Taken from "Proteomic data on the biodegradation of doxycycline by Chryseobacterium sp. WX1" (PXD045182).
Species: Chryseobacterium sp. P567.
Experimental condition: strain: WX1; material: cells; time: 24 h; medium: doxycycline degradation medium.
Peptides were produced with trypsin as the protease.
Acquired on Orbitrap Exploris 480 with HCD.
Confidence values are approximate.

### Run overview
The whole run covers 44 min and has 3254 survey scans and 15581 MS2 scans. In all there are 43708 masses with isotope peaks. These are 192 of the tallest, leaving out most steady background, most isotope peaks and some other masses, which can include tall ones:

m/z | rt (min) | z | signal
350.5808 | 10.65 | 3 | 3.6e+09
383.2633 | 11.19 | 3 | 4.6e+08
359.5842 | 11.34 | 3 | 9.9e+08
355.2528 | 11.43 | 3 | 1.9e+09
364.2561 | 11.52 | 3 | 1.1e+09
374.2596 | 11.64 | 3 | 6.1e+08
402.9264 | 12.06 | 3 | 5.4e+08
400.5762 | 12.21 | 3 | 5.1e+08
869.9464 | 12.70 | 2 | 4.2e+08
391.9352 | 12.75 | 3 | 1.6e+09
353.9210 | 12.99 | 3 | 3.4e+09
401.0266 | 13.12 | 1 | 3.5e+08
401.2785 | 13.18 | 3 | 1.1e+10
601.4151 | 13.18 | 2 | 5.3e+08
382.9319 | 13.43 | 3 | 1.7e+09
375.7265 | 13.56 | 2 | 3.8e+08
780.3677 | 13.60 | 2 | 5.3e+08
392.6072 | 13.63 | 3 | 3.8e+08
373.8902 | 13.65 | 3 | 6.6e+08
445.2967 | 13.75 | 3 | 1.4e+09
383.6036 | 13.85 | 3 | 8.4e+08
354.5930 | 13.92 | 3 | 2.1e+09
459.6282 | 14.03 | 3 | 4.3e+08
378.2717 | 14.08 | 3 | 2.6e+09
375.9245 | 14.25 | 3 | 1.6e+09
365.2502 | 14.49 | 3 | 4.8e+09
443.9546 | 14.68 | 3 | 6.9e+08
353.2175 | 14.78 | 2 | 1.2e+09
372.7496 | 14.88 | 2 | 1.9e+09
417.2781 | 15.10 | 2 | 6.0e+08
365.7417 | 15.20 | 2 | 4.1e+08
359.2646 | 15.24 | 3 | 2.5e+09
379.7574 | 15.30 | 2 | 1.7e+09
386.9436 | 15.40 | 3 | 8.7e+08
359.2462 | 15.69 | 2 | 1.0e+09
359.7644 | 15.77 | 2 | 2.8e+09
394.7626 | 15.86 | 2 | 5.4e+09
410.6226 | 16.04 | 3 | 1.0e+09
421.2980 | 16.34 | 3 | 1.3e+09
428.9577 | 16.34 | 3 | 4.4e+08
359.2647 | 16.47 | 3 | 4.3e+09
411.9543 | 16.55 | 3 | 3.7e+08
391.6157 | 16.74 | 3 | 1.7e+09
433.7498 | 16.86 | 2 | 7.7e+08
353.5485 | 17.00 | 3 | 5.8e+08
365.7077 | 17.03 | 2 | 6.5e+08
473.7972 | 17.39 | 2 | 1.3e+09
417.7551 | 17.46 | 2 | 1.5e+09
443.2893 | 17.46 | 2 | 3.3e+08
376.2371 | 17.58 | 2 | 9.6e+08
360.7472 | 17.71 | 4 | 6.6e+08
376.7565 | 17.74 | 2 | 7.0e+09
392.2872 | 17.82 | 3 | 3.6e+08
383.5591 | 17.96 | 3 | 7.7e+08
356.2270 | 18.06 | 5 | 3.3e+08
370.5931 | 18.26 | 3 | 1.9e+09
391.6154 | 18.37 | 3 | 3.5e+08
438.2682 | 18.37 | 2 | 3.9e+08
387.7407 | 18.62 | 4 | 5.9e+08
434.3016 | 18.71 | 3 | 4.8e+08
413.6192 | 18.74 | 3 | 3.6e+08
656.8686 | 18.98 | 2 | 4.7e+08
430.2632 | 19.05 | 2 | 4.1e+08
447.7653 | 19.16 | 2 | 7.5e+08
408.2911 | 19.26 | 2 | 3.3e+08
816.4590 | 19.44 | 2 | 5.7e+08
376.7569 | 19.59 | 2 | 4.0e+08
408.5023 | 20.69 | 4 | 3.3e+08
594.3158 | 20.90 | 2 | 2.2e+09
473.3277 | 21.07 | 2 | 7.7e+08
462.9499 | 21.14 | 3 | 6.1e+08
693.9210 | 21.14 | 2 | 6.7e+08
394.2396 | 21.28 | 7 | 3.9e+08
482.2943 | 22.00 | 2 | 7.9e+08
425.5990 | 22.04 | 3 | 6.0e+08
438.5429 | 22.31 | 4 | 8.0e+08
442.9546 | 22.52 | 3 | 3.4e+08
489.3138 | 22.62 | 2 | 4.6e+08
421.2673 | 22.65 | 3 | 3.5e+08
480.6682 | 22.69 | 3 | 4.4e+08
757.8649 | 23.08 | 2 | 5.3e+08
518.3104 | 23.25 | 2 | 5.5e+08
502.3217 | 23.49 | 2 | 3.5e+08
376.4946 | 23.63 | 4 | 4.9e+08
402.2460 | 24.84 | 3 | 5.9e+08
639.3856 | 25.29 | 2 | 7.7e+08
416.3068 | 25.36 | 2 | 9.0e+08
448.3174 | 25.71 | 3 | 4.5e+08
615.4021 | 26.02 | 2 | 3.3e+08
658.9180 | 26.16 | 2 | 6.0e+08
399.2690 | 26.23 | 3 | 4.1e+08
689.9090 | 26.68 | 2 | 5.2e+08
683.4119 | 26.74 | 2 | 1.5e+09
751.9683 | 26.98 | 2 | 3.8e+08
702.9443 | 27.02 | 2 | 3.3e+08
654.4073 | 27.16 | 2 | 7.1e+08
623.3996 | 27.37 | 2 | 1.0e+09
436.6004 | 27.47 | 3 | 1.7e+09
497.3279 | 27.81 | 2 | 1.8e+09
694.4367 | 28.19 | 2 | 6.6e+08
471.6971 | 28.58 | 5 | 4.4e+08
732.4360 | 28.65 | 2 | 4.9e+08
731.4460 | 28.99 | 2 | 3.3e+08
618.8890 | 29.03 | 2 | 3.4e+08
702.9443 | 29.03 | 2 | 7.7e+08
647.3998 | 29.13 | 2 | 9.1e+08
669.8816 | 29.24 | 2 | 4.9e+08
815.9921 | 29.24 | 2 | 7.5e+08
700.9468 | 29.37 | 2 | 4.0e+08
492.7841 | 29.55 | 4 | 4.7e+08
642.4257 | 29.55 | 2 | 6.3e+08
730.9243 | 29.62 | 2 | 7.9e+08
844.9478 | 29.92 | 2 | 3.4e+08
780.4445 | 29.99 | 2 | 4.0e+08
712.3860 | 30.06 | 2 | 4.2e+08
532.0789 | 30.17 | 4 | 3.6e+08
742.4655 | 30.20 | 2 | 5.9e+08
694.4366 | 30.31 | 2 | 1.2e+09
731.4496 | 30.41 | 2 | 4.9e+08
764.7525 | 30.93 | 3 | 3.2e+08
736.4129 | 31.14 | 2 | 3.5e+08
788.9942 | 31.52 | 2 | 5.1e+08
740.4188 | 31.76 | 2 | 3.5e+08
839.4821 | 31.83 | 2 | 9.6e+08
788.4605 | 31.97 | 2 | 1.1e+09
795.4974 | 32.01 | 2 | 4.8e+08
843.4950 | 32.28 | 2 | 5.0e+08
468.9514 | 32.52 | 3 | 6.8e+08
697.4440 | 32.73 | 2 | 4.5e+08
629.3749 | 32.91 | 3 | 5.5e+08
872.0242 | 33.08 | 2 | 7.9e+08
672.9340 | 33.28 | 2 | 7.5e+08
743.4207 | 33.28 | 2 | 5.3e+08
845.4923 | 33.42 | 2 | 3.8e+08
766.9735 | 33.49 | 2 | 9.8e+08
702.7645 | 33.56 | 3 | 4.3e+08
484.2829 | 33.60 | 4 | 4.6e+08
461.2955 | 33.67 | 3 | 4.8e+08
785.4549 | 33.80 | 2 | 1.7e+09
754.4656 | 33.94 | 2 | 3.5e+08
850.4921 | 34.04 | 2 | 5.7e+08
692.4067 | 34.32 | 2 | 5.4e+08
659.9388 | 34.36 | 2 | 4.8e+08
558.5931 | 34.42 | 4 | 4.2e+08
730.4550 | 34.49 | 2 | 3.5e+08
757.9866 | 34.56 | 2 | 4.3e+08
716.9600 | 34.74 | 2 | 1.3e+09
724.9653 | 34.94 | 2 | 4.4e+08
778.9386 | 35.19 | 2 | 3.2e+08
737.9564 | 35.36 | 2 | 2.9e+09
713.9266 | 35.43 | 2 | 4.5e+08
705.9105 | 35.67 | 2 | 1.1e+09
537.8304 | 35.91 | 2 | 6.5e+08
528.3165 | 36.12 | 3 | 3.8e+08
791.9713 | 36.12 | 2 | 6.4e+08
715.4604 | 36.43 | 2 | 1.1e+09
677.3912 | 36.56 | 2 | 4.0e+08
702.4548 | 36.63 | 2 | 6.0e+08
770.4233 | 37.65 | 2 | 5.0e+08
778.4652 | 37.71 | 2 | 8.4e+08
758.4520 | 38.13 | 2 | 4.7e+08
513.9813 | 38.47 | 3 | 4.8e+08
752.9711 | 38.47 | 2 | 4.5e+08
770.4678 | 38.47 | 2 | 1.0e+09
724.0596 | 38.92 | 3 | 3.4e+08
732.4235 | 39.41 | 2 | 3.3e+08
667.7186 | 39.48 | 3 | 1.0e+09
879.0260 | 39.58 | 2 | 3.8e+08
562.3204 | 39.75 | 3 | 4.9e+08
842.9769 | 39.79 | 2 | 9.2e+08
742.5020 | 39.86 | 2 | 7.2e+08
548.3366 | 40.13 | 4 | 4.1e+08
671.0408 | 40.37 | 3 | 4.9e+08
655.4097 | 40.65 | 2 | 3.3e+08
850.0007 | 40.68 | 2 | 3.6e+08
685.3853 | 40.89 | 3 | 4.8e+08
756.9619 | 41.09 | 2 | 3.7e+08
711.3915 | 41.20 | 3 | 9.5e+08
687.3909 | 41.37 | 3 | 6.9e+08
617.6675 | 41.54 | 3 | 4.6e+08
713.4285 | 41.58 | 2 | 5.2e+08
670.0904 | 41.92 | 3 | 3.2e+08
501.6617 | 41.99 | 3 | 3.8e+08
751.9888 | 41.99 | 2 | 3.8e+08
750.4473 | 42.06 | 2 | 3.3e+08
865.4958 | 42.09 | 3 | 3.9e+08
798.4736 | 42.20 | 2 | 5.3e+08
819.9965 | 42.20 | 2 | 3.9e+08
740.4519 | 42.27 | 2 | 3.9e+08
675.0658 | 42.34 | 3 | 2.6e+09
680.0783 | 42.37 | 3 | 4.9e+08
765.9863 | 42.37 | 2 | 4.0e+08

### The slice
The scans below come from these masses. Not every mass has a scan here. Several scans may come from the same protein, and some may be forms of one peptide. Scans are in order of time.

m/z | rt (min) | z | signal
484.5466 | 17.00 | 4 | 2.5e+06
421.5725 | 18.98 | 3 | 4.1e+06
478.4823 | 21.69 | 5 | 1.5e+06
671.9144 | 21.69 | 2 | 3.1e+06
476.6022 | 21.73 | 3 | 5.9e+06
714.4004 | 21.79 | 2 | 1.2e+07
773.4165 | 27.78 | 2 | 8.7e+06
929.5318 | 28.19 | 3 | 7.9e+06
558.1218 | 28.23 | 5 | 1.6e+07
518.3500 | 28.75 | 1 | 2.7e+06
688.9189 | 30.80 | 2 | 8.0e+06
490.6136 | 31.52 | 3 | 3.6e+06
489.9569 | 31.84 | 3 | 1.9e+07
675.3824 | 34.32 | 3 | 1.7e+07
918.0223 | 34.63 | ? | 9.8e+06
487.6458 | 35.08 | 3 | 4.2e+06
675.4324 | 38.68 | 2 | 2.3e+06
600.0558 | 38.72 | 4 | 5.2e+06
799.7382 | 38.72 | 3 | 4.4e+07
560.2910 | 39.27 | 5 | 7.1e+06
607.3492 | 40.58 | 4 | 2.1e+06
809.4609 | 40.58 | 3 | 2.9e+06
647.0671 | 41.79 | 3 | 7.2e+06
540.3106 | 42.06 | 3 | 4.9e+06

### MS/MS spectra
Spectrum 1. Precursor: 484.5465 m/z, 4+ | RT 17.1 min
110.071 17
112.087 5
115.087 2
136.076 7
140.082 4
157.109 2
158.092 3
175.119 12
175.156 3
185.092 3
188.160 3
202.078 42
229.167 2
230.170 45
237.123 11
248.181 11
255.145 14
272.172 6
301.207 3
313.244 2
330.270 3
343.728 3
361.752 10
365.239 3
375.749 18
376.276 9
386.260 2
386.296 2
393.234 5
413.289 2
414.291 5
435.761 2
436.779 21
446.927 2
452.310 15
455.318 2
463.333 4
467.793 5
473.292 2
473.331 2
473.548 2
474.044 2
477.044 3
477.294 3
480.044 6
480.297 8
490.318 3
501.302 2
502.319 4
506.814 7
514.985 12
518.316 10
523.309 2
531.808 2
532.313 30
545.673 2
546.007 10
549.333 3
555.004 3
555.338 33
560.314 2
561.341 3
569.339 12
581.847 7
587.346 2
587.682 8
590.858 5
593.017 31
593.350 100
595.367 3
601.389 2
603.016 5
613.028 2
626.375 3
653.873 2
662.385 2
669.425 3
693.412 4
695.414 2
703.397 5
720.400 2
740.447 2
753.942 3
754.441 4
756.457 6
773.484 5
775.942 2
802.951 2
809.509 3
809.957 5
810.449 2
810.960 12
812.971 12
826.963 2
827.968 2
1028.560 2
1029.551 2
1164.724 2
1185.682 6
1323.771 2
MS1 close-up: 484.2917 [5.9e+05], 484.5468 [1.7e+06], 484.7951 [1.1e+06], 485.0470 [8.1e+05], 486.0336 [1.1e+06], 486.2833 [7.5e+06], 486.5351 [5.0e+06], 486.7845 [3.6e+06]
Top candidate: (tmt)-YK(tmt)PSEVSGK(tmt)PR - 0.99
Annotation:
* 112.09 = immonium R-NH3
* 136.08 = immonium Y
* 157.11 = y1-H2O
* 158.09 = y1-NH3
* 175.12 = y1
* 185.09 = int. PS
* 230.17 = whole tag
* 255.15 = y2-NH3
* 272.17 = y2
* 343.73 = y4++
* 365.24 = a1
* 375.75 = b2++
* 393.23 = b1
* 436.78 = y6++
* 455.32 = int. K(tmt)P
* 467.79 = b4++
* 480.04 = precursor-H2O++++
* 480.30 = precursor-H2O++++ 13C
* 501.30 = y7++
* 502.32 = int. SGK(tmt)
* 514.99 = y10+++
* 523.31 = b5-H2O++
* 532.31 = b5++
* 555.34 = b9+++
* 581.85 = b6++
* 601.39 = int. VSGK(tmt)
* 653.87 = b8++
* 669.43 = y4-NH3
* 756.46 = y5-NH3
* 773.48 = y5
* 1185.68 = y9

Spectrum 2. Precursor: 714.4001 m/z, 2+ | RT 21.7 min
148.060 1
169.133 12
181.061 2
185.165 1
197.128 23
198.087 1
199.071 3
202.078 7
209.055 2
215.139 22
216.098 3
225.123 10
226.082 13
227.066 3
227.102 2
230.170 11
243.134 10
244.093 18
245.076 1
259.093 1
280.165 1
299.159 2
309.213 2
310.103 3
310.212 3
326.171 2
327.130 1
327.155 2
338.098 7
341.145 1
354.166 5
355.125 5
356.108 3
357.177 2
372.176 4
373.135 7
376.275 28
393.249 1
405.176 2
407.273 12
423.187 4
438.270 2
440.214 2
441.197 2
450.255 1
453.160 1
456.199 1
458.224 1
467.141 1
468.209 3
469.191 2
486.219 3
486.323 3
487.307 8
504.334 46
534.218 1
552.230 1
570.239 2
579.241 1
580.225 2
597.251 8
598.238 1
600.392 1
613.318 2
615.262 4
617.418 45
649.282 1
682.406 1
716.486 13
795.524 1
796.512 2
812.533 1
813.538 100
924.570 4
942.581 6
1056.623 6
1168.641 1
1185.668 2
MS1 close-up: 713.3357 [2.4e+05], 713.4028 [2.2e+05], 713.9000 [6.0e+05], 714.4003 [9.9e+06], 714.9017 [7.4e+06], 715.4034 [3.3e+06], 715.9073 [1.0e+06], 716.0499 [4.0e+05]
Top candidate: ELENEPVIQK(tmt) - 0.99
Annotation:
* 169.13 = int. PV-CO
* 197.13 = int. PV
* 215.14 = a2
* 216.10 = int. EN-CO
* 225.12 = b2-H2O
* 226.08 = int. EN-H2O
* 227.10 = int. EP
* 230.17 = whole tag
* 243.13 = b2
* 244.09 = int. EN
* 310.21 = int. PVI
* 326.17 = int. EPV
* 341.15 = int. NEP
* 354.17 = b3-H2O
* 355.13 = int. ENE-H2O
* 357.18 = int. LEN
* 372.18 = b3
* 373.14 = int. ENE
* 376.28 = y1
* 407.27 = y5++
* 438.27 = int. PVIQ
* 440.21 = int. NEPV
* 458.22 = a4
* 468.21 = b4-H2O
* 469.19 = b4-NH3
* 486.22 = b4
* 486.32 = y2-H2O
* 487.31 = y2-NH3
* 504.33 = y2
* 597.25 = b5-H2O
* 598.24 = b5-NH3
* 600.39 = y3-NH3
* 615.26 = b5
* 617.42 = y3
* 716.49 = y4
* 796.51 = y5-NH3
* 813.54 = y5
* 924.57 = y6-H2O
* 942.58 = y6
* 1056.62 = y7
* 1168.64 = y8-NH3
* 1185.67 = y8

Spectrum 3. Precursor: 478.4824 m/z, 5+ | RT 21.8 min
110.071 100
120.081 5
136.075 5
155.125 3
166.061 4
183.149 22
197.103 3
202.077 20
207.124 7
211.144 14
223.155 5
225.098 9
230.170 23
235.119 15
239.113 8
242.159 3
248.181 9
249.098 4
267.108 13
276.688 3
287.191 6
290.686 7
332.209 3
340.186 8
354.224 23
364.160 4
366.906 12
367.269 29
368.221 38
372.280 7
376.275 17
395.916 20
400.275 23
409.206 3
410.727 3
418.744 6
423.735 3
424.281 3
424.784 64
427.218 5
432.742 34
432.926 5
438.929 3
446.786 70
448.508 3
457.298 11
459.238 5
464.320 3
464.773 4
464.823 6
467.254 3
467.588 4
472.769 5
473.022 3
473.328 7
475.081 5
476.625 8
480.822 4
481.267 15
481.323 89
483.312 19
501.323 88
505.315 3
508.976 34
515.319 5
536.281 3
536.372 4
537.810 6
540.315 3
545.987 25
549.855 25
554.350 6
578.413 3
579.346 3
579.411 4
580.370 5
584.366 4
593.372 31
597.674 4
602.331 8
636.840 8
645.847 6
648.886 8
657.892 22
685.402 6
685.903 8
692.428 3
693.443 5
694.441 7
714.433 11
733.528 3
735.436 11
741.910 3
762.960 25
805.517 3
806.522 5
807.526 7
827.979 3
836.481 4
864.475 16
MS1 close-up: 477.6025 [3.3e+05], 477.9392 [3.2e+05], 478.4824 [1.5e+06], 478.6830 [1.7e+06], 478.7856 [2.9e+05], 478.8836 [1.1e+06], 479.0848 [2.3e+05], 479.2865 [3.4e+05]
Top candidate: (tmt)-GLTPHEPLESHIDK(tmt)K(tmt) - 0.99
Annotation:
* 110.07 = immonium H
* 183.15 = int. PL-CO
* 197.10 = int. SH-CO
* 207.12 = int. PH-CO
* 211.14 = int. PL
* 225.10 = int. SH
* 230.17 = whole tag
* 235.12 = int. PH
* 239.11 = int. HE-CO
* 249.10 = int. HE-H2O
* 267.11 = int. HE
* 287.19 = b1
* 340.19 = int. EPL
* 364.16 = int. PHE
* 366.91 = y5+++
* 367.27 = y2++
* 368.22 = b5++
* 372.28 = a2
* 376.28 = y1
* 395.92 = y6+++
* 400.28 = b2
* 423.74 = b6-H2O++
* 424.78 = y3++
* 427.22 = int. PLES
* 432.74 = b6++
* 438.93 = y7+++
* 473.33 = a3
* 475.08 = precursor-NH3^5
* 476.63 = y8+++
* 481.27 = b7++
* 481.32 = y4++
* 483.31 = b3-H2O
* 501.32 = b3
* 508.98 = y9+++
* 537.81 = b8++
* 549.86 = y5++
* 580.37 = b4-H2O
* 584.37 = y6-H2O++
* 593.37 = y6++
* 597.67 = y11+++
* 602.33 = b9++
* 636.84 = b10-H2O++
* 645.85 = b10++
* 648.89 = y7-H2O++
* 657.89 = y7++
* 714.43 = y8++
* 733.53 = y2
* 735.44 = b5
* 762.96 = y9++
* 836.48 = a6
* 864.48 = b6

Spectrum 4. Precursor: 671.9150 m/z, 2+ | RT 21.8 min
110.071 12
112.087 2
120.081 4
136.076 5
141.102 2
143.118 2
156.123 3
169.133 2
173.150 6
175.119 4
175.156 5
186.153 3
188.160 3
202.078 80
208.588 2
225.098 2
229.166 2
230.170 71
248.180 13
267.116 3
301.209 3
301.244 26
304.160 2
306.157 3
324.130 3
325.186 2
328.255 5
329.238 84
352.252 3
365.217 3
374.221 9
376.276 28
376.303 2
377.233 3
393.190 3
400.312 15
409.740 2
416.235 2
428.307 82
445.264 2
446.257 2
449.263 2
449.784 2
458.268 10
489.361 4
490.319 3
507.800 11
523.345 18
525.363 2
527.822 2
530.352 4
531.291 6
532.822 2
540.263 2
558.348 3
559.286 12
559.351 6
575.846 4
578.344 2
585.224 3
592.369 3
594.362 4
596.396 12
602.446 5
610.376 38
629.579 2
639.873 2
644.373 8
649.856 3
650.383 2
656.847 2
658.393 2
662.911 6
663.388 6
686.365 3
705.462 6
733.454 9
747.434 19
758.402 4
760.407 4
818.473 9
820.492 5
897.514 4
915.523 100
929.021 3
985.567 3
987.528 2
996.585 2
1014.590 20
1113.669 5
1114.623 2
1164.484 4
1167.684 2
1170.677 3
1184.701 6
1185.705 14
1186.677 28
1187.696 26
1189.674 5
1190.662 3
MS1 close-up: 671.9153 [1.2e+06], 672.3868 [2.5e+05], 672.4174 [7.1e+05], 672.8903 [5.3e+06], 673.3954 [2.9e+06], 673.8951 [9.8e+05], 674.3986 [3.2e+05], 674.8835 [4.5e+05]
Top candidate: (tmt)-VVPAHSFK(tmt) - 0.99
Annotation:
* 110.07 = immonium H
* 120.08 = immonium F
* 225.10 = int. HS
* 230.17 = whole tag
* 301.24 = a1
* 306.16 = int. PAH
* 329.24 = b1
* 365.22 = y4-H2O++
* 374.22 = y4++
* 376.28 = y1
* 393.19 = int. PAHS
* 400.31 = a2
* 409.74 = y5++
* 428.31 = b2
* 449.26 = y6-H2O++
* 458.27 = y6++
* 507.80 = y7++
* 523.35 = y2
* 525.36 = b3
* 592.37 = y3-H2O
* 596.40 = b4
* 610.38 = y3
* 662.91 = precursor-H2O++
* 705.46 = a5
* 733.45 = b5
* 747.43 = y4
* 818.47 = y5
* 820.49 = b6
* 897.51 = y6-H2O
* 915.52 = y6
* 996.59 = y7-H2O
* 1014.59 = y7

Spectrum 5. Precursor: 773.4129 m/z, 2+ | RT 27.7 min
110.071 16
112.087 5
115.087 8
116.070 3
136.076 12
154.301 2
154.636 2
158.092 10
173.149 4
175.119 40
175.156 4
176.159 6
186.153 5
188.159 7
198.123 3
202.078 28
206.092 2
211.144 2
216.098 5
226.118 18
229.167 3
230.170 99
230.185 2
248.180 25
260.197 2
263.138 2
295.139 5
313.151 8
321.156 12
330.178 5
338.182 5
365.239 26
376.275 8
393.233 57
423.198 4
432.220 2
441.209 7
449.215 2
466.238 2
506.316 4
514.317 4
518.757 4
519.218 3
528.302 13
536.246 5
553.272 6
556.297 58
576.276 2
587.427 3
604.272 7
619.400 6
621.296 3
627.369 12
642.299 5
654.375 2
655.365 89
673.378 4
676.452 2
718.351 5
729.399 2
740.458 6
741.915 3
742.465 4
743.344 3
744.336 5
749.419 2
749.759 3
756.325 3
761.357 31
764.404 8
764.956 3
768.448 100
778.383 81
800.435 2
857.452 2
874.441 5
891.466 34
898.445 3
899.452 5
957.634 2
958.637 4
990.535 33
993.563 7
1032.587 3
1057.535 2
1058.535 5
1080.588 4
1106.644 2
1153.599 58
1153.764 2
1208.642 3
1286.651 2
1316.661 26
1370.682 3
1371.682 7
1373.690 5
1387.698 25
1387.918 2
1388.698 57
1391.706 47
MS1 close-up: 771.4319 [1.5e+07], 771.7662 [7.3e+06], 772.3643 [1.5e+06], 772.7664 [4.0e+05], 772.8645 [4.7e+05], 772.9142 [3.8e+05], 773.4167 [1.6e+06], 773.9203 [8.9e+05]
Top candidate: (tmt)-YYVIPQSQYR - 0.99
Annotation:
* 112.09 = immonium R-NH3
* 136.08 = immonium Y
* 158.09 = y1-NH3
* 175.12 = y1
* 198.12 = int. PQ-CO
* 211.14 = int. IP
* 216.10 = int. QS
* 226.12 = int. PQ
* 230.17 = whole tag
* 263.14 = int. YV
* 295.14 = int. PQS-H2O
* 313.15 = int. PQS
* 321.16 = y2-NH3
* 338.18 = y2
* 365.24 = a1
* 393.23 = b1
* 441.21 = int. PQSQ
* 449.22 = y3-NH3
* 466.24 = y3
* 528.30 = a2
* 536.25 = y4-NH3
* 553.27 = y4
* 556.30 = b2
* 604.27 = int. PQSQY
* 627.37 = a3
* 655.37 = b3
* 740.46 = a4
* 761.36 = y6-NH3
* 764.40 = precursor-H2O++
* 768.45 = b4
* 778.38 = y6
* 874.44 = y7-NH3
* 891.47 = y7
* 990.54 = y8
* 993.56 = b6
* 1080.59 = b7
* 1153.60 = y9
* 1208.64 = b8

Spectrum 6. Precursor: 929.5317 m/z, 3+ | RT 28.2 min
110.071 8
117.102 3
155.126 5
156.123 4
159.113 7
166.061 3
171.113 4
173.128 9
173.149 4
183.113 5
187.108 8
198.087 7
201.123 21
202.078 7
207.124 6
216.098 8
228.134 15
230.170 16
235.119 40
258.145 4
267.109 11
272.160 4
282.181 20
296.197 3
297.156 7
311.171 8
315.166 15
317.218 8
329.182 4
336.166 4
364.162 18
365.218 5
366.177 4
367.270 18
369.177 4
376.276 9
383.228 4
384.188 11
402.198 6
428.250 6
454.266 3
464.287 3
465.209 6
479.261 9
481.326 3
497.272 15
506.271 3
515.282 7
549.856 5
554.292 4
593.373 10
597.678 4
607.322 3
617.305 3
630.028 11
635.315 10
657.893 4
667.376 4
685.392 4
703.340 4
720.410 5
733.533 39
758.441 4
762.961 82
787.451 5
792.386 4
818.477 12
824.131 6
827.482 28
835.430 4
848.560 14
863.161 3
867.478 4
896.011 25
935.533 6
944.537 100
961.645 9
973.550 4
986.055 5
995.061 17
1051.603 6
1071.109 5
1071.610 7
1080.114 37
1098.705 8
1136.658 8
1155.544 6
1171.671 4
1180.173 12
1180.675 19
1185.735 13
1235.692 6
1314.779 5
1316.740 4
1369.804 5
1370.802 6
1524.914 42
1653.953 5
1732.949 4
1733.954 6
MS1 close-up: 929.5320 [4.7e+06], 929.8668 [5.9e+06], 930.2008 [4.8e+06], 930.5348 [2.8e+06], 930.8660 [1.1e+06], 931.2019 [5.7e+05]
Against scan 3, this peptide measures about 398.20 Da heavier. The peaks in common include scan 3's y1, y2, y2++, y4++, y5++, y6++, y7++ and y9++. Moved by the same mass: scan 3's b1 to 685.39 (b7 here).
Top candidate: ISVQSIGLTPHEPLESHIDK(tmt)K(tmt) - 0.99
Annotation:
* 110.07 = immonium H
* 159.11 = int. SV-CO
* 171.11 = int. IG
* 173.13 = a2
* 183.11 = b2-H2O
* 187.11 = int. SV
* 198.09 = int. QS-H2O
* 201.12 = b2
* 207.12 = int. PH-CO
* 216.10 = int. QS
* 228.13 = int. VQ
* 230.17 = whole tag
* 235.12 = int. PH
* 258.15 = int. SIG
* 267.11 = int. HE
* 272.16 = int. GLT
* 282.18 = b3-H2O
* 297.16 = int. SVQ-H2O
* 311.17 = int. QSI-H2O
* 315.17 = int. SVQ
* 329.18 = int. QSI
* 336.17 = int. TPH
* 364.16 = int. PHE
* 366.18 = int. HID
* 367.27 = y2++
* 376.28 = y1
* 402.20 = int. SVQS
* 428.25 = b4
* 465.21 = int. TPHE
* 481.33 = y4++
* 497.27 = b5-H2O
* 515.28 = b5
* 549.86 = y5++
* 593.37 = y6++
* 657.89 = y7++
* 667.38 = b7-H2O
* 685.39 = b7
* 703.34 = int. PHEPLE
* 733.53 = y2
* 762.96 = y9++
* 818.48 = y10-H2O++
* 827.48 = y10++
* 848.56 = y3
* 896.01 = y11++
* 935.53 = y12-H2O++
* 944.54 = y12++
* 961.65 = y4
* 986.06 = y13-H2O++
* 995.06 = y13++
* 1051.60 = y14++
* 1071.11 = y15-H2O++
* 1071.61 = y15-NH3++
* 1080.11 = y15++
* 1098.71 = y5
* 1136.66 = y16++
* 1180.17 = y17++
* 1180.68 = y17++ 13C
* 1185.74 = y6
* 1235.69 = y18-NH3++
* 1314.78 = y7
* 1524.91 = y9
* 1653.95 = y10

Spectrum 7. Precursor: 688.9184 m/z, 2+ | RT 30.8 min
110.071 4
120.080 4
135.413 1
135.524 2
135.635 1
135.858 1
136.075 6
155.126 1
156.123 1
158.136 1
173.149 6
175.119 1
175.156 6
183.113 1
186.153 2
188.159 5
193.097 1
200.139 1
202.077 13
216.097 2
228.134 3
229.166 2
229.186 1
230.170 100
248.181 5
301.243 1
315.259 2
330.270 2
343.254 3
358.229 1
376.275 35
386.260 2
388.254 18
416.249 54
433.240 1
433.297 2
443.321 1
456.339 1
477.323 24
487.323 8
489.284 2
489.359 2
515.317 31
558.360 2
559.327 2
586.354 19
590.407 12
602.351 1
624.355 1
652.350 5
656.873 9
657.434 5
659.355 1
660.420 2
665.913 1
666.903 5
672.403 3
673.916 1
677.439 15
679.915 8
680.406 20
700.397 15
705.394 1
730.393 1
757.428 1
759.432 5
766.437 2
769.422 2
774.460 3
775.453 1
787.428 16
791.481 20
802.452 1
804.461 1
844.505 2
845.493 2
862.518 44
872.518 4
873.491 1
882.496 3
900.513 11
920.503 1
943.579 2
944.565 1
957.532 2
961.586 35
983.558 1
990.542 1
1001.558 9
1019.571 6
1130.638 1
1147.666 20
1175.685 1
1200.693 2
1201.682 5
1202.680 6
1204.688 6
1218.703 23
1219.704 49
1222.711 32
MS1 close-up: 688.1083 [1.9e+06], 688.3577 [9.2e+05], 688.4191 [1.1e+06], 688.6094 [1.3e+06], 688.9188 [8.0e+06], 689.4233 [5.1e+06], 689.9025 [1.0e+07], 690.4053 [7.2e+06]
Top candidate: (tmt)-WVANSLTK(tmt) - 0.99
Annotation:
* 230.17 = whole tag
* 376.28 = y1
* 388.25 = a1
* 416.25 = b1
* 477.32 = y2
* 487.32 = a2
* 515.32 = b2
* 558.36 = a3
* 586.35 = b3
* 590.41 = y3
* 672.40 = a4
* 677.44 = y4
* 679.92 = precursor-H2O++
* 680.41 = precursor-NH3++
* 700.40 = b4
* 759.43 = a5
* 769.42 = b5-H2O
* 774.46 = y5-NH3
* 787.43 = b5
* 791.48 = y5
* 844.51 = y6-H2O
* 845.49 = y6-NH3
* 862.52 = y6
* 872.52 = a6
* 882.50 = b6-H2O
* 900.51 = b6
* 943.58 = y7-H2O
* 944.57 = y7-NH3
* 961.59 = y7
* 983.56 = b7-H2O
* 1001.56 = b7

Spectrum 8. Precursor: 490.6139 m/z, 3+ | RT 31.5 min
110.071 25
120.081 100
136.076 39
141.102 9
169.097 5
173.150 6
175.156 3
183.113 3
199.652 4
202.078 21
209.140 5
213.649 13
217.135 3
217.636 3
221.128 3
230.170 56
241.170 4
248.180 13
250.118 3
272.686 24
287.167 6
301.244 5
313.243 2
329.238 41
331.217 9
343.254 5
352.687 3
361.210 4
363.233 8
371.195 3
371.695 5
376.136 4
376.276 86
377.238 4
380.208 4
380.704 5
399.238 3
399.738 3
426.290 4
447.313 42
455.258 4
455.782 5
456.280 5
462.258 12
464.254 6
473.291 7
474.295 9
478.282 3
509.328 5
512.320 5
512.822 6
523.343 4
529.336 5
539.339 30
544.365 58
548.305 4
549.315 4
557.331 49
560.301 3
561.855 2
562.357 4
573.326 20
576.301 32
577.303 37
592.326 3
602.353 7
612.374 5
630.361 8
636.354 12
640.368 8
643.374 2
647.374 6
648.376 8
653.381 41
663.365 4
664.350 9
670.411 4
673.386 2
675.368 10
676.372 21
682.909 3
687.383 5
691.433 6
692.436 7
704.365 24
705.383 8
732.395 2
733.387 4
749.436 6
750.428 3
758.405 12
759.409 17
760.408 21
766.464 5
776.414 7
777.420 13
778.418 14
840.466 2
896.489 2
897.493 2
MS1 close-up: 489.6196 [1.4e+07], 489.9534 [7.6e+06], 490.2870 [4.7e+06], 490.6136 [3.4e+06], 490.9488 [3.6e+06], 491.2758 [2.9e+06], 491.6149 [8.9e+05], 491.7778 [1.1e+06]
Top candidate: (tmt)-VPM(ox)MINYK(tmt) - 0.75; (tmt)-VPMM(ox)INYK(tmt) - 0.20
These differ only in where the modification sits.
Annotation (top candidate):
* 136.08 = immonium Y
* 230.17 = whole tag
* 301.24 = a1
* 329.24 = b1
* 376.14 = int. PM(ox)M
* 376.28 = y1
* 426.29 = b2
* 509.33 = b3-CH4SO
* 539.34 = y2
* 573.33 = b3
* 636.35 = y3-NH3
* 640.37 = b4-CH4SO
* 653.38 = y3
* 676.37 = a4
* 704.37 = b4
* 749.44 = y4-NH3
* 766.46 = y4

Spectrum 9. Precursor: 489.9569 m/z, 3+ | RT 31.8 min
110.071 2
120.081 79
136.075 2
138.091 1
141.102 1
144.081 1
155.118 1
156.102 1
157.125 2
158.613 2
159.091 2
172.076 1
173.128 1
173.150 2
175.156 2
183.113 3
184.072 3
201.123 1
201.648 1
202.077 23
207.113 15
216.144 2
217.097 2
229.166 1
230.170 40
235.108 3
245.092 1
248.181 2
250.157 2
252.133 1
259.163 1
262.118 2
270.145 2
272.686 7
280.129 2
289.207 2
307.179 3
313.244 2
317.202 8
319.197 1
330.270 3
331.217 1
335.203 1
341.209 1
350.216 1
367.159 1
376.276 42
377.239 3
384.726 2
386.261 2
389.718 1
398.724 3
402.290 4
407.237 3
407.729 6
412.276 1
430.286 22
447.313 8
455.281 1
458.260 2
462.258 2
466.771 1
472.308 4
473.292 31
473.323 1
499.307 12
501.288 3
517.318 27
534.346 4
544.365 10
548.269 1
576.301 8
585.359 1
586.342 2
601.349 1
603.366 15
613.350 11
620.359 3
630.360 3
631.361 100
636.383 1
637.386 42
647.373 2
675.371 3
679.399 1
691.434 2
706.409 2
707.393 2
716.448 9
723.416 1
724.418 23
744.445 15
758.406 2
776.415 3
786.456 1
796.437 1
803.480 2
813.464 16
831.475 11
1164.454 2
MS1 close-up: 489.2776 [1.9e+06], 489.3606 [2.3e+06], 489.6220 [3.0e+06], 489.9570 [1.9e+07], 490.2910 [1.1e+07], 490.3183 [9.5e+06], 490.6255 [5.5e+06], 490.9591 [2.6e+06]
Top candidate: (tmt)-SLSNLSFNK(tmt) - 0.99
Annotation:
* 120.08 = immonium F
* 173.13 = int. LS-CO
* 183.11 = int. LS-H2O
* 201.12 = int. LS
* 207.11 = int. SF-CO
* 217.10 = int. SF-H2O
* 230.17 = whole tag
* 235.11 = int. SF
* 262.12 = int. FN
* 289.21 = a1
* 317.20 = b1
* 319.20 = y3++
* 376.28 = y1
* 402.29 = a2
* 412.28 = b2-H2O
* 430.29 = b2
* 472.31 = y2-H2O
* 473.29 = y2-NH3
* 499.31 = b3-H2O
* 517.32 = b3
* 603.37 = a4
* 613.35 = b4-H2O
* 620.36 = y3-NH3
* 631.36 = b4
* 637.39 = y3
* 706.41 = y4-H2O
* 707.39 = y4-NH3
* 716.45 = a5
* 724.42 = y4
* 744.45 = b5
* 803.48 = a6
* 813.46 = b6-H2O
* 831.48 = b6

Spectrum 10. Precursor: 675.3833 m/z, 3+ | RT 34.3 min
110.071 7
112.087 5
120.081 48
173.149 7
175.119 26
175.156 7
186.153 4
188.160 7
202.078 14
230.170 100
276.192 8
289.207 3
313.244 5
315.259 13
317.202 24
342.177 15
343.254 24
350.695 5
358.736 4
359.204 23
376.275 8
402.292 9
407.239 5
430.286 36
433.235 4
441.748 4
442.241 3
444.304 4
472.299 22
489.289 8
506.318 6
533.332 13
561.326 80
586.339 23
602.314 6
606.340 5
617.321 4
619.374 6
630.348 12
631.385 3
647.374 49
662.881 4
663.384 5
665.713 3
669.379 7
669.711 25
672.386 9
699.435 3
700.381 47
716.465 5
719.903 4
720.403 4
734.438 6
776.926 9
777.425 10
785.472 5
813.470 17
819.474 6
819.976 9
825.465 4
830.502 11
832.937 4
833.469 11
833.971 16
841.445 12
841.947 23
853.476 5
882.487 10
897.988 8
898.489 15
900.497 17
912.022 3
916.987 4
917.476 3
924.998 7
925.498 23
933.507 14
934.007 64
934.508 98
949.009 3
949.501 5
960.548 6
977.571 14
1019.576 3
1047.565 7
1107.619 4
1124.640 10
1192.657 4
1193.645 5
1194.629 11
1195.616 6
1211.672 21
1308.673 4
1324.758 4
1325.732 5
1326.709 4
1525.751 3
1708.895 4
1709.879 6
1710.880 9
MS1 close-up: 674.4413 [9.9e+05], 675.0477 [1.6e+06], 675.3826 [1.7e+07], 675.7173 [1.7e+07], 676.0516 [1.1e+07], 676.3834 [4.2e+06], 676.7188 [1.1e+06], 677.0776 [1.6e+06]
Top candidate: (tmt)-LENNLSFFNK(tmt)PSR - 0.99
Annotation:
* 112.09 = immonium R-NH3
* 120.08 = immonium F
* 175.12 = y1
* 230.17 = whole tag
* 315.26 = a1
* 342.18 = y3-NH3
* 343.25 = b1
* 358.74 = y4++
* 359.20 = y3
* 407.24 = y5-NH3++
* 444.30 = a2
* 472.30 = b2
* 489.29 = y6++
* 586.34 = b3
* 606.34 = y8++
* 619.37 = int. FNK(tmt)
* 662.88 = y9++
* 663.38 = y9++ 13C
* 669.38 = precursor-H2O+++
* 669.71 = precursor-NH3+++
* 672.39 = a4
* 699.44 = y4-NH3
* 700.38 = b4
* 716.47 = y4
* 719.90 = y10++
* 720.40 = y10++ 13C
* 776.93 = y11++
* 777.43 = y11++ 13C
* 785.47 = a5
* 813.47 = b5
* 830.50 = y5
* 832.94 = y12-NH3++
* 833.47 = b10++
* 833.97 = b10++ 13C
* 841.45 = y12++
* 841.95 = y12++ 13C
* 882.49 = b6-H2O
* 900.50 = b6
* 960.55 = y6-NH3
* 977.57 = y6
* 1019.58 = a7
* 1047.57 = b7
* 1107.62 = y7-NH3
* 1124.64 = y7
* 1194.63 = b8
* 1211.67 = y8
* 1308.67 = b9
* 1324.76 = y9

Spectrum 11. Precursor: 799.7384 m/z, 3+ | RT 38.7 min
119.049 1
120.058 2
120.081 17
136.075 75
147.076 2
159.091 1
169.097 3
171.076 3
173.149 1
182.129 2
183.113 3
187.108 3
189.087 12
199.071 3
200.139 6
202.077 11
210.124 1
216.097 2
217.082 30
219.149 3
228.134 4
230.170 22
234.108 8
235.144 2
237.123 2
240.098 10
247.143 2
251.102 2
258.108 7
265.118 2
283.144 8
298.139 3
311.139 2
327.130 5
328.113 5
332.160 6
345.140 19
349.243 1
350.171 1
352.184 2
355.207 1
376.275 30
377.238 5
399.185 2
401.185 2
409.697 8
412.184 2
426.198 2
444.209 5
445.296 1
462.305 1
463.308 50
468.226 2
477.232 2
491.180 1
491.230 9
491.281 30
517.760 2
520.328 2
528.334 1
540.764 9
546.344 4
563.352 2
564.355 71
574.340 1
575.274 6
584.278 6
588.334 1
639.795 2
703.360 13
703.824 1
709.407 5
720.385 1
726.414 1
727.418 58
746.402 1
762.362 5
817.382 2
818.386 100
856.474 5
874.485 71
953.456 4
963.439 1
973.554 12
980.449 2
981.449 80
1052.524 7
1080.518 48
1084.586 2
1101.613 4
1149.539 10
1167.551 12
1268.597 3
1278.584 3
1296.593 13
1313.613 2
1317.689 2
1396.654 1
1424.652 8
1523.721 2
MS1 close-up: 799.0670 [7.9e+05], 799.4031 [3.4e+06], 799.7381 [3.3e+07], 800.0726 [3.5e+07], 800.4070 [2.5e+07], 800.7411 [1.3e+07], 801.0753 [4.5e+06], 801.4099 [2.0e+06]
Top candidate: (tmt)-FNPDDYVSEQVFYTSK(tmt) - 0.99
Annotation:
* 120.08 = immonium F
* 136.08 = immonium Y
* 169.10 = int. VS-H2O
* 171.08 = int. TS-H2O
* 187.11 = int. VS
* 189.09 = int. TS
* 199.07 = int. SE-H2O
* 200.14 = int. QV-CO
* 217.08 = int. SE
* 219.15 = int. VF-CO
* 228.13 = int. QV
* 230.17 = whole tag
* 237.12 = int. YT-CO
* 240.10 = int. EQ-H2O
* 247.14 = int. VF
* 258.11 = int. EQ
* 265.12 = int. YT
* 283.14 = int. FY-CO
* 311.14 = int. FY
* 327.13 = int. NPD
* 328.11 = int. PDD
* 332.16 = int. YVS-H2O
* 345.14 = int. SEQ
* 349.24 = a1
* 350.17 = int. YVS
* 355.21 = y4-H2O++
* 376.28 = y1
* 377.24 = b1
* 412.18 = int. FYT
* 444.21 = int. VSEQ
* 445.30 = y2-H2O
* 463.31 = y2
* 491.18 = int. PDDY
* 491.28 = b2
* 546.34 = y3-H2O
* 564.36 = y3
* 588.33 = b3
* 703.36 = b4
* 709.41 = y4-H2O
* 727.42 = y4
* 818.39 = b5
* 856.47 = y5-H2O
* 874.49 = y5
* 953.46 = a6
* 963.44 = b6-H2O
* 973.55 = y6
* 981.45 = b6
* 1052.52 = a7
* 1080.52 = b7
* 1084.59 = y7-NH3
* 1101.61 = y7
* 1149.54 = b8-H2O
* 1167.55 = b8
* 1268.60 = a9
* 1278.58 = b9-H2O
* 1296.59 = b9
* 1317.69 = y9
* 1396.65 = a10
* 1424.65 = b10
* 1523.72 = b11

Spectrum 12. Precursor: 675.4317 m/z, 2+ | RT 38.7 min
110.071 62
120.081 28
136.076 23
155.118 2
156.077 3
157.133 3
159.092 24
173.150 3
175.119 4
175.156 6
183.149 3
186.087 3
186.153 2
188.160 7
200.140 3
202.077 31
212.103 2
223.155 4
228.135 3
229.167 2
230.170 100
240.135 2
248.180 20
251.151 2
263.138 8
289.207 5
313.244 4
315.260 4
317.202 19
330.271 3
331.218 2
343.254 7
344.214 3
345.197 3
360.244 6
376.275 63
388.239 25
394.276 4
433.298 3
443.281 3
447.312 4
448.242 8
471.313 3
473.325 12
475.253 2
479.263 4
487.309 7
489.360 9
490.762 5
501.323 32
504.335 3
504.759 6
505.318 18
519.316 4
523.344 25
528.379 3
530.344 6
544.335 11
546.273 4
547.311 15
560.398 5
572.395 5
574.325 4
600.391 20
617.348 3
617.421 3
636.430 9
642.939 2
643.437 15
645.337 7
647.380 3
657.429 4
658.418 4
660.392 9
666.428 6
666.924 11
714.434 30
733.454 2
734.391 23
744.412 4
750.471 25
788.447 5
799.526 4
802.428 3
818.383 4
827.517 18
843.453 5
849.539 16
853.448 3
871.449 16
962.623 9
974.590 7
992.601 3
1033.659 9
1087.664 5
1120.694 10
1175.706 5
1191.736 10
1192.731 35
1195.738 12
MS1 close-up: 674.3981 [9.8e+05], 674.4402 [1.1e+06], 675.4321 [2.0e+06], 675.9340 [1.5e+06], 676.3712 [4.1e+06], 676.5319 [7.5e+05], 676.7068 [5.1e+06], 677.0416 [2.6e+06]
Top candidate: (tmt)-SALVNIFK(tmt) - 0.99
Annotation:
* 120.08 = immonium F
* 230.17 = whole tag
* 289.21 = a1
* 317.20 = b1
* 360.24 = a2
* 376.28 = y1
* 388.24 = b2
* 473.33 = a3
* 501.32 = b3
* 523.34 = y2
* 572.40 = a4
* 600.39 = b4
* 636.43 = y3
* 666.43 = precursor-H2O++
* 666.92 = precursor-NH3++
* 714.43 = b5
* 750.47 = y4
* 799.53 = a6
* 827.52 = b6
* 849.54 = y5
* 962.62 = y6
* 974.59 = b7
* 1033.66 = y7

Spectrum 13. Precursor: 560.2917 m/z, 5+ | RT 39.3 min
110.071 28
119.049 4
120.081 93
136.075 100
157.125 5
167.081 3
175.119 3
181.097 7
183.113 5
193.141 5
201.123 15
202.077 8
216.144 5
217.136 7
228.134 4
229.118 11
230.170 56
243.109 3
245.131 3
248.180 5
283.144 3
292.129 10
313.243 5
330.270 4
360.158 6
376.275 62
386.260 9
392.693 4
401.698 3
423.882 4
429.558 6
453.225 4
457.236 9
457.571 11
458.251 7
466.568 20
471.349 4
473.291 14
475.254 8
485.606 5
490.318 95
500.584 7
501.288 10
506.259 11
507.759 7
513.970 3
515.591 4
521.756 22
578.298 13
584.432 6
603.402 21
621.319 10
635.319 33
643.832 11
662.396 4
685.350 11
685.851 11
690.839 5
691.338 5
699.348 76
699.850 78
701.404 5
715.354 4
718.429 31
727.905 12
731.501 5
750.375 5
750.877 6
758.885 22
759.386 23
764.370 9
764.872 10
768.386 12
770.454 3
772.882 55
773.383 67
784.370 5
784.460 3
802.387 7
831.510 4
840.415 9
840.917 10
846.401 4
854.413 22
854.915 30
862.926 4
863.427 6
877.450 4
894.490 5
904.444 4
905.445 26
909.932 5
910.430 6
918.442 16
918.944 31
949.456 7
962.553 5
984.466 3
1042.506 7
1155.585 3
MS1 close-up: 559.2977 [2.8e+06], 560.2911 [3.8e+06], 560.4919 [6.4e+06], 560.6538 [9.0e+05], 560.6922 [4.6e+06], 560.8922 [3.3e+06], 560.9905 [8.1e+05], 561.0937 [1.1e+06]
Top candidate: (tmt)-NNYFHHLNQFYQMLDLNK(tmt) - 0.99
Annotation:
* 110.07 = immonium H
* 120.08 = immonium F
* 136.08 = immonium Y
* 201.12 = int. LD-CO
* 217.14 = int. ML-CO
* 228.13 = int. LN
* 229.12 = int. LD
* 230.17 = whole tag
* 243.11 = int. NQ
* 245.13 = int. ML
* 292.13 = int. YQ
* 360.16 = int. MLD
* 376.28 = y1
* 423.88 = b8+++
* 453.23 = b5++
* 458.25 = b2
* 466.57 = b9+++
* 473.29 = y2-NH3
* 490.32 = y2
* 515.59 = b10+++
* 521.76 = b6++
* 578.30 = b7++
* 603.40 = y3
* 621.32 = b3
* 635.32 = b8++
* 690.84 = b9-NH3++
* 691.34 = b9-NH3++ 13C
* 699.35 = b9++
* 699.85 = b9++ 13C
* 701.40 = y4-NH3
* 718.43 = y4
* 750.38 = b4-H2O
* 764.37 = b10-NH3++
* 764.87 = b10-NH3++ 13C
* 768.39 = b4
* 772.88 = b10++
* 773.38 = b10++ 13C
* 831.51 = y5
* 854.41 = b11++
* 854.92 = b11++ 13C
* 877.45 = a5
* 905.45 = b5
* 909.93 = b12-NH3++
* 910.43 = b12-NH3++ 13C
* 918.44 = b12++
* 918.94 = b12++ 13C
* 962.55 = y6
* 1042.51 = b6
* 1155.59 = b7

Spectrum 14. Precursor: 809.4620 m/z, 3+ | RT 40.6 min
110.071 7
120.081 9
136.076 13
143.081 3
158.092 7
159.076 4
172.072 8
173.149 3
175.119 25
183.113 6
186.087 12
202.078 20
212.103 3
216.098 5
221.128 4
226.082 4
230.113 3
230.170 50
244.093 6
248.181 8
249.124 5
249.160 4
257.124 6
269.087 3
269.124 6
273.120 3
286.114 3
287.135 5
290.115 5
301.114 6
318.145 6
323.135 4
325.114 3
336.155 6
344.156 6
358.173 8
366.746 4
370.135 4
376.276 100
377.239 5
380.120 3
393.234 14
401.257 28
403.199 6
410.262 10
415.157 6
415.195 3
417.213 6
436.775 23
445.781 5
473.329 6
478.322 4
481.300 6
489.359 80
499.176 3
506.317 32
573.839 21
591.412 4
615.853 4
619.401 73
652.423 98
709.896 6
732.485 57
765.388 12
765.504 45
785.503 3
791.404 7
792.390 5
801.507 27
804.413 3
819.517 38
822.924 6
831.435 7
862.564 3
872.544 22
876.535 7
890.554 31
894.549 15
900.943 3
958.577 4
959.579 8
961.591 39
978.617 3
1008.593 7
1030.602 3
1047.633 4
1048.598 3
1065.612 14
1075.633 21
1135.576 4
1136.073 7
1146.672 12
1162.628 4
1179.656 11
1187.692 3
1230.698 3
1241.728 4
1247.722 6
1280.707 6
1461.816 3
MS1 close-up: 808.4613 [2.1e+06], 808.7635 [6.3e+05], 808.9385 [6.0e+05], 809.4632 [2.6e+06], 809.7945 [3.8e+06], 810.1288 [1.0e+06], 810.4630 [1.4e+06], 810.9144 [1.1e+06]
Top candidate: (tmt)-YLIISAANATNGNELYIK(tmt) - 0.99
Annotation:
* 136.08 = immonium Y
* 143.08 = int. AA
* 158.09 = int. AN-CO
* 159.08 = int. SA
* 172.07 = int. NG
* 186.09 = int. AN
* 212.10 = int. SAA-H2O
* 216.10 = int. TN
* 226.08 = int. NE-H2O
* 230.11 = int. SAA
* 230.17 = whole tag
* 244.09 = int. NE
* 257.12 = int. AAN
* 269.12 = int. NAT-H2O
* 273.12 = int. TNG
* 286.11 = int. NGN
* 287.14 = int. NAT
* 301.11 = int. GNE
* 344.16 = int. SAAN
* 358.17 = int. ANAT
* 376.28 = y1
* 393.23 = b1
* 415.16 = int. NGNE
* 478.32 = a2
* 489.36 = y2
* 506.32 = b2
* 591.41 = a3
* 619.40 = b3
* 652.42 = y3
* 732.49 = b4
* 765.50 = y4
* 801.51 = b5-H2O
* 819.52 = b5
* 862.56 = a6
* 872.54 = b6-H2O
* 876.54 = y5-H2O
* 890.55 = b6
* 894.55 = y5
* 961.59 = b7
* 1008.59 = y6
* 1047.63 = a8
* 1065.61 = y7
* 1075.63 = b8
* 1146.67 = b9
* 1162.63 = y8-NH3
* 1179.66 = y8
* 1230.70 = b10-NH3
* 1247.72 = b10
* 1280.71 = y9

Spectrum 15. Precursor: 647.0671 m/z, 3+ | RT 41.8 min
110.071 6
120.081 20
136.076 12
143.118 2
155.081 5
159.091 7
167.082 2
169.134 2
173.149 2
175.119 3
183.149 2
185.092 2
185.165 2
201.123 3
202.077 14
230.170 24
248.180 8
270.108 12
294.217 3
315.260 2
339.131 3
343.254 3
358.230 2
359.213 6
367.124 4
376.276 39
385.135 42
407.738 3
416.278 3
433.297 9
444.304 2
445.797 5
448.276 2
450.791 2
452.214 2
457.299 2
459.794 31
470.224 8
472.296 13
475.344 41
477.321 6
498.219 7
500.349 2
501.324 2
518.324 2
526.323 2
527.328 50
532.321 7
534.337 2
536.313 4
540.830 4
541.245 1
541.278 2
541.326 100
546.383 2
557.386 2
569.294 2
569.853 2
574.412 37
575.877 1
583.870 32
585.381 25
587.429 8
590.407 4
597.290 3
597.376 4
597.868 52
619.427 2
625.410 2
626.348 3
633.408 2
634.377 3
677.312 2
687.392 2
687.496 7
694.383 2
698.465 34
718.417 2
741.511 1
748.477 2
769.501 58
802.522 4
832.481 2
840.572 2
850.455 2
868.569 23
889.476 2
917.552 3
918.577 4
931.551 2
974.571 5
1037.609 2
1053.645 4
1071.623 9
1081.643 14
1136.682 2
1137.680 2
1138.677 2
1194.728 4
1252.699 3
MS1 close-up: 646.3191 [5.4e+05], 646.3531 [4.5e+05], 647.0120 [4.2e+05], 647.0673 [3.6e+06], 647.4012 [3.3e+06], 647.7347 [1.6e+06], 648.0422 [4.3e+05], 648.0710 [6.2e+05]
Top candidate: (tmt)-EIILAVPGDDIVVK(tmt) - 0.99
Annotation:
* 230.17 = whole tag
* 270.11 = int. PGD
* 359.21 = b1
* 376.28 = y1
* 385.14 = int. PGDD
* 444.30 = a2
* 472.30 = b2
* 475.34 = y2
* 498.22 = int. PGDDI
* 536.31 = y8++
* 557.39 = a3
* 574.41 = y3
* 585.38 = b3
* 597.29 = int. PGDDIV
* 687.50 = y4
* 698.47 = b4
* 741.51 = a5
* 769.50 = b5
* 802.52 = y5
* 840.57 = a6
* 868.57 = b6
* 917.55 = y6
* 974.57 = y7
* 1071.62 = y8
* 1137.68 = b9
* 1138.68 = b9 13C
* 1252.70 = b10

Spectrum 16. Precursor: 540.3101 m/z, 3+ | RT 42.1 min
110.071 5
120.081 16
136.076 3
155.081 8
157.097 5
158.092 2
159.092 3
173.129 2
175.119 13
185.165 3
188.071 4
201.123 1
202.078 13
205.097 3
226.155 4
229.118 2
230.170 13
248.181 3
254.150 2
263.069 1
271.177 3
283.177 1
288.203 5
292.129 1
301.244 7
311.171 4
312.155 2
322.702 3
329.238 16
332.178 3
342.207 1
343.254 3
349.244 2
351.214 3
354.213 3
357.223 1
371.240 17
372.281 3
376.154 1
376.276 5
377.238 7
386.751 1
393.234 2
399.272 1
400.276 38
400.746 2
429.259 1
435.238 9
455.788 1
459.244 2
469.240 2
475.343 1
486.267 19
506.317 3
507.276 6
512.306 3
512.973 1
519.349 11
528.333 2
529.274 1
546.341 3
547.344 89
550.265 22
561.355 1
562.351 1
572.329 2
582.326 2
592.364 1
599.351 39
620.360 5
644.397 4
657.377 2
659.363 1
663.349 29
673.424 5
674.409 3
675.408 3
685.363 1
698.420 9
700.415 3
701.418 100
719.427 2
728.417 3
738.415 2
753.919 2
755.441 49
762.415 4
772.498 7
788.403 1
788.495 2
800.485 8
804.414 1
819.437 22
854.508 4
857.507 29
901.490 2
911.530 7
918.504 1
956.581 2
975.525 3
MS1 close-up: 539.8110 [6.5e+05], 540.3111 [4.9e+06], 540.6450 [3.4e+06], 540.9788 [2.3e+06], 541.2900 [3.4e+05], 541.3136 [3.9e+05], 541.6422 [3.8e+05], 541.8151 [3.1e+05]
Top candidate: (tmt)-VAFPGVGVLDM(ox)LR - 0.99
Annotation:
* 120.08 = immonium F
* 155.08 = int. PG
* 157.10 = int. GV
* 158.09 = y1-NH3
* 175.12 = y1
* 201.12 = int. LD-CO
* 229.12 = int. LD
* 230.17 = whole tag
* 254.15 = int. PGV
* 263.07 = int. DM(ox)
* 271.18 = y2-NH3
* 288.20 = y2
* 301.24 = a1
* 311.17 = int. PGVG
* 329.24 = b1
* 332.18 = y5++
* 371.24 = y3-CH4SO
* 372.28 = a2
* 376.15 = int. LDM(ox)
* 400.28 = b2
* 435.24 = y3
* 486.27 = y4-CH4SO
* 519.35 = a3
* 547.34 = b3
* 550.27 = y4
* 599.35 = y5-CH4SO
* 644.40 = b4
* 663.35 = y5
* 673.42 = a5
* 698.42 = y6-CH4SO
* 701.42 = b5
* 755.44 = y7-CH4SO
* 762.42 = y6
* 800.49 = b6
* 819.44 = y7
* 854.51 = y8-CH4SO
* 857.51 = b7
* 911.53 = y9-CH4SO
* 918.50 = y8
* 956.58 = b8
* 975.53 = y9

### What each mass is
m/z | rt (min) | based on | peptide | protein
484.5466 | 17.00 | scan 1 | (tmt)-YK(tmt)PSEVSGK(tmt)PR | Zinc carboxypeptidase (A0A411DSA7)
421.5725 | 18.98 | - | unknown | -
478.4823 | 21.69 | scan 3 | (tmt)-GLTPHEPLESHIDK(tmt)K(tmt) | Ribosome-associated translation inhibitor RaiA (A0A411DI38)
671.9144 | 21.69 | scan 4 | (tmt)-VVPAHSFK(tmt) | prolyl oligopeptidase (A0A411DP54)
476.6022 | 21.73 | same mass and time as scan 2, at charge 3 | ELENEPVIQK(tmt) | DUF349 domain-containing protein (A0A411DPI9)
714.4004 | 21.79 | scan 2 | ELENEPVIQK(tmt) | DUF349 domain-containing protein (A0A411DPI9)
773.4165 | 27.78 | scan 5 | (tmt)-YYVIPQSQYR | Zinc carboxypeptidase (A0A411DSA7)
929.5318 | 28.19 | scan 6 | ISVQSIGLTPHEPLESHIDK(tmt)K(tmt) | Ribosome-associated translation inhibitor RaiA (A0A411DI38)
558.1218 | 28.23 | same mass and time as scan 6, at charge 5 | ISVQSIGLTPHEPLESHIDK(tmt)K(tmt) | Ribosome-associated translation inhibitor RaiA (A0A411DI38)
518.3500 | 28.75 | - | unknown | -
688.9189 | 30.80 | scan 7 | (tmt)-WVANSLTK(tmt) | Uncharacterized protein (A0A411DHD3)
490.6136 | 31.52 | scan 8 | (tmt)-VPM(ox)MINYK(tmt) (site uncertain) | prolyl oligopeptidase (A0A411DP54)
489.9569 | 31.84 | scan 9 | (tmt)-SLSNLSFNK(tmt) | prolyl oligopeptidase (A0A411DP54)
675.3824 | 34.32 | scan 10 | (tmt)-LENNLSFFNK(tmt)PSR | DUF349 domain-containing protein (A0A411DPI9)
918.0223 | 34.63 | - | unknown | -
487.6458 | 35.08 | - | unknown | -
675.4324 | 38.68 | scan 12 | (tmt)-SALVNIFK(tmt) | DUF349 domain-containing protein (A0A411DPI9)
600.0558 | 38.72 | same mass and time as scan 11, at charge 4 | (tmt)-FNPDDYVSEQVFYTSK(tmt) | prolyl oligopeptidase (A0A411DP54)
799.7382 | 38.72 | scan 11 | (tmt)-FNPDDYVSEQVFYTSK(tmt) | prolyl oligopeptidase (A0A411DP54)
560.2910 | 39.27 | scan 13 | (tmt)-NNYFHHLNQFYQMLDLNK(tmt) | DUF349 domain-containing protein (A0A411DPI9)
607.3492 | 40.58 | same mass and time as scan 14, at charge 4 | (tmt)-YLIISAANATNGNELYIK(tmt) | prolyl oligopeptidase (A0A411DP54)
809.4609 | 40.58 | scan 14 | (tmt)-YLIISAANATNGNELYIK(tmt) | prolyl oligopeptidase (A0A411DP54)
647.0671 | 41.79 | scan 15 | (tmt)-EIILAVPGDDIVVK(tmt) | Ribosome-associated translation inhibitor RaiA (A0A411DI38)
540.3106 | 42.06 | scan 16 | (tmt)-VAFPGVGVLDM(ox)LR | prolyl oligopeptidase (A0A411DP54)

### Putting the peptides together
- Scans 1 and 5: 2 peptides of Zinc carboxypeptidase (EU348_19330, A0A411DSA7, Chryseobacterium indologenes). These scans cover residues 357-367 and 397-406 of its 574 residues.
- Scans 2, 10, 12 and 13: 4 peptides of DUF349 domain-containing protein (EU348_14245, A0A411DPI9, Chryseobacterium indologenes). These scans cover residues 117-124, 192-209, 232-241 and 554-566 of its 599 residues.
- Scans 3, 6 and 15: 3 peptides of Ribosome-associated translation inhibitor RaiA (EU348_02205, A0A411DI38, Chryseobacterium indologenes). These scans cover residues 3-23 and 55-68 of its 96 residues.
- Scans 4, 8, 9, 11, 14 and 16: 6 peptides of prolyl oligopeptidase (EU348_13480, A0A411DP54, Chryseobacterium indologenes). These scans cover residues 143-151, 260-277, 430-445, 450-457, 572-584 and 640-647 of its 700 residues.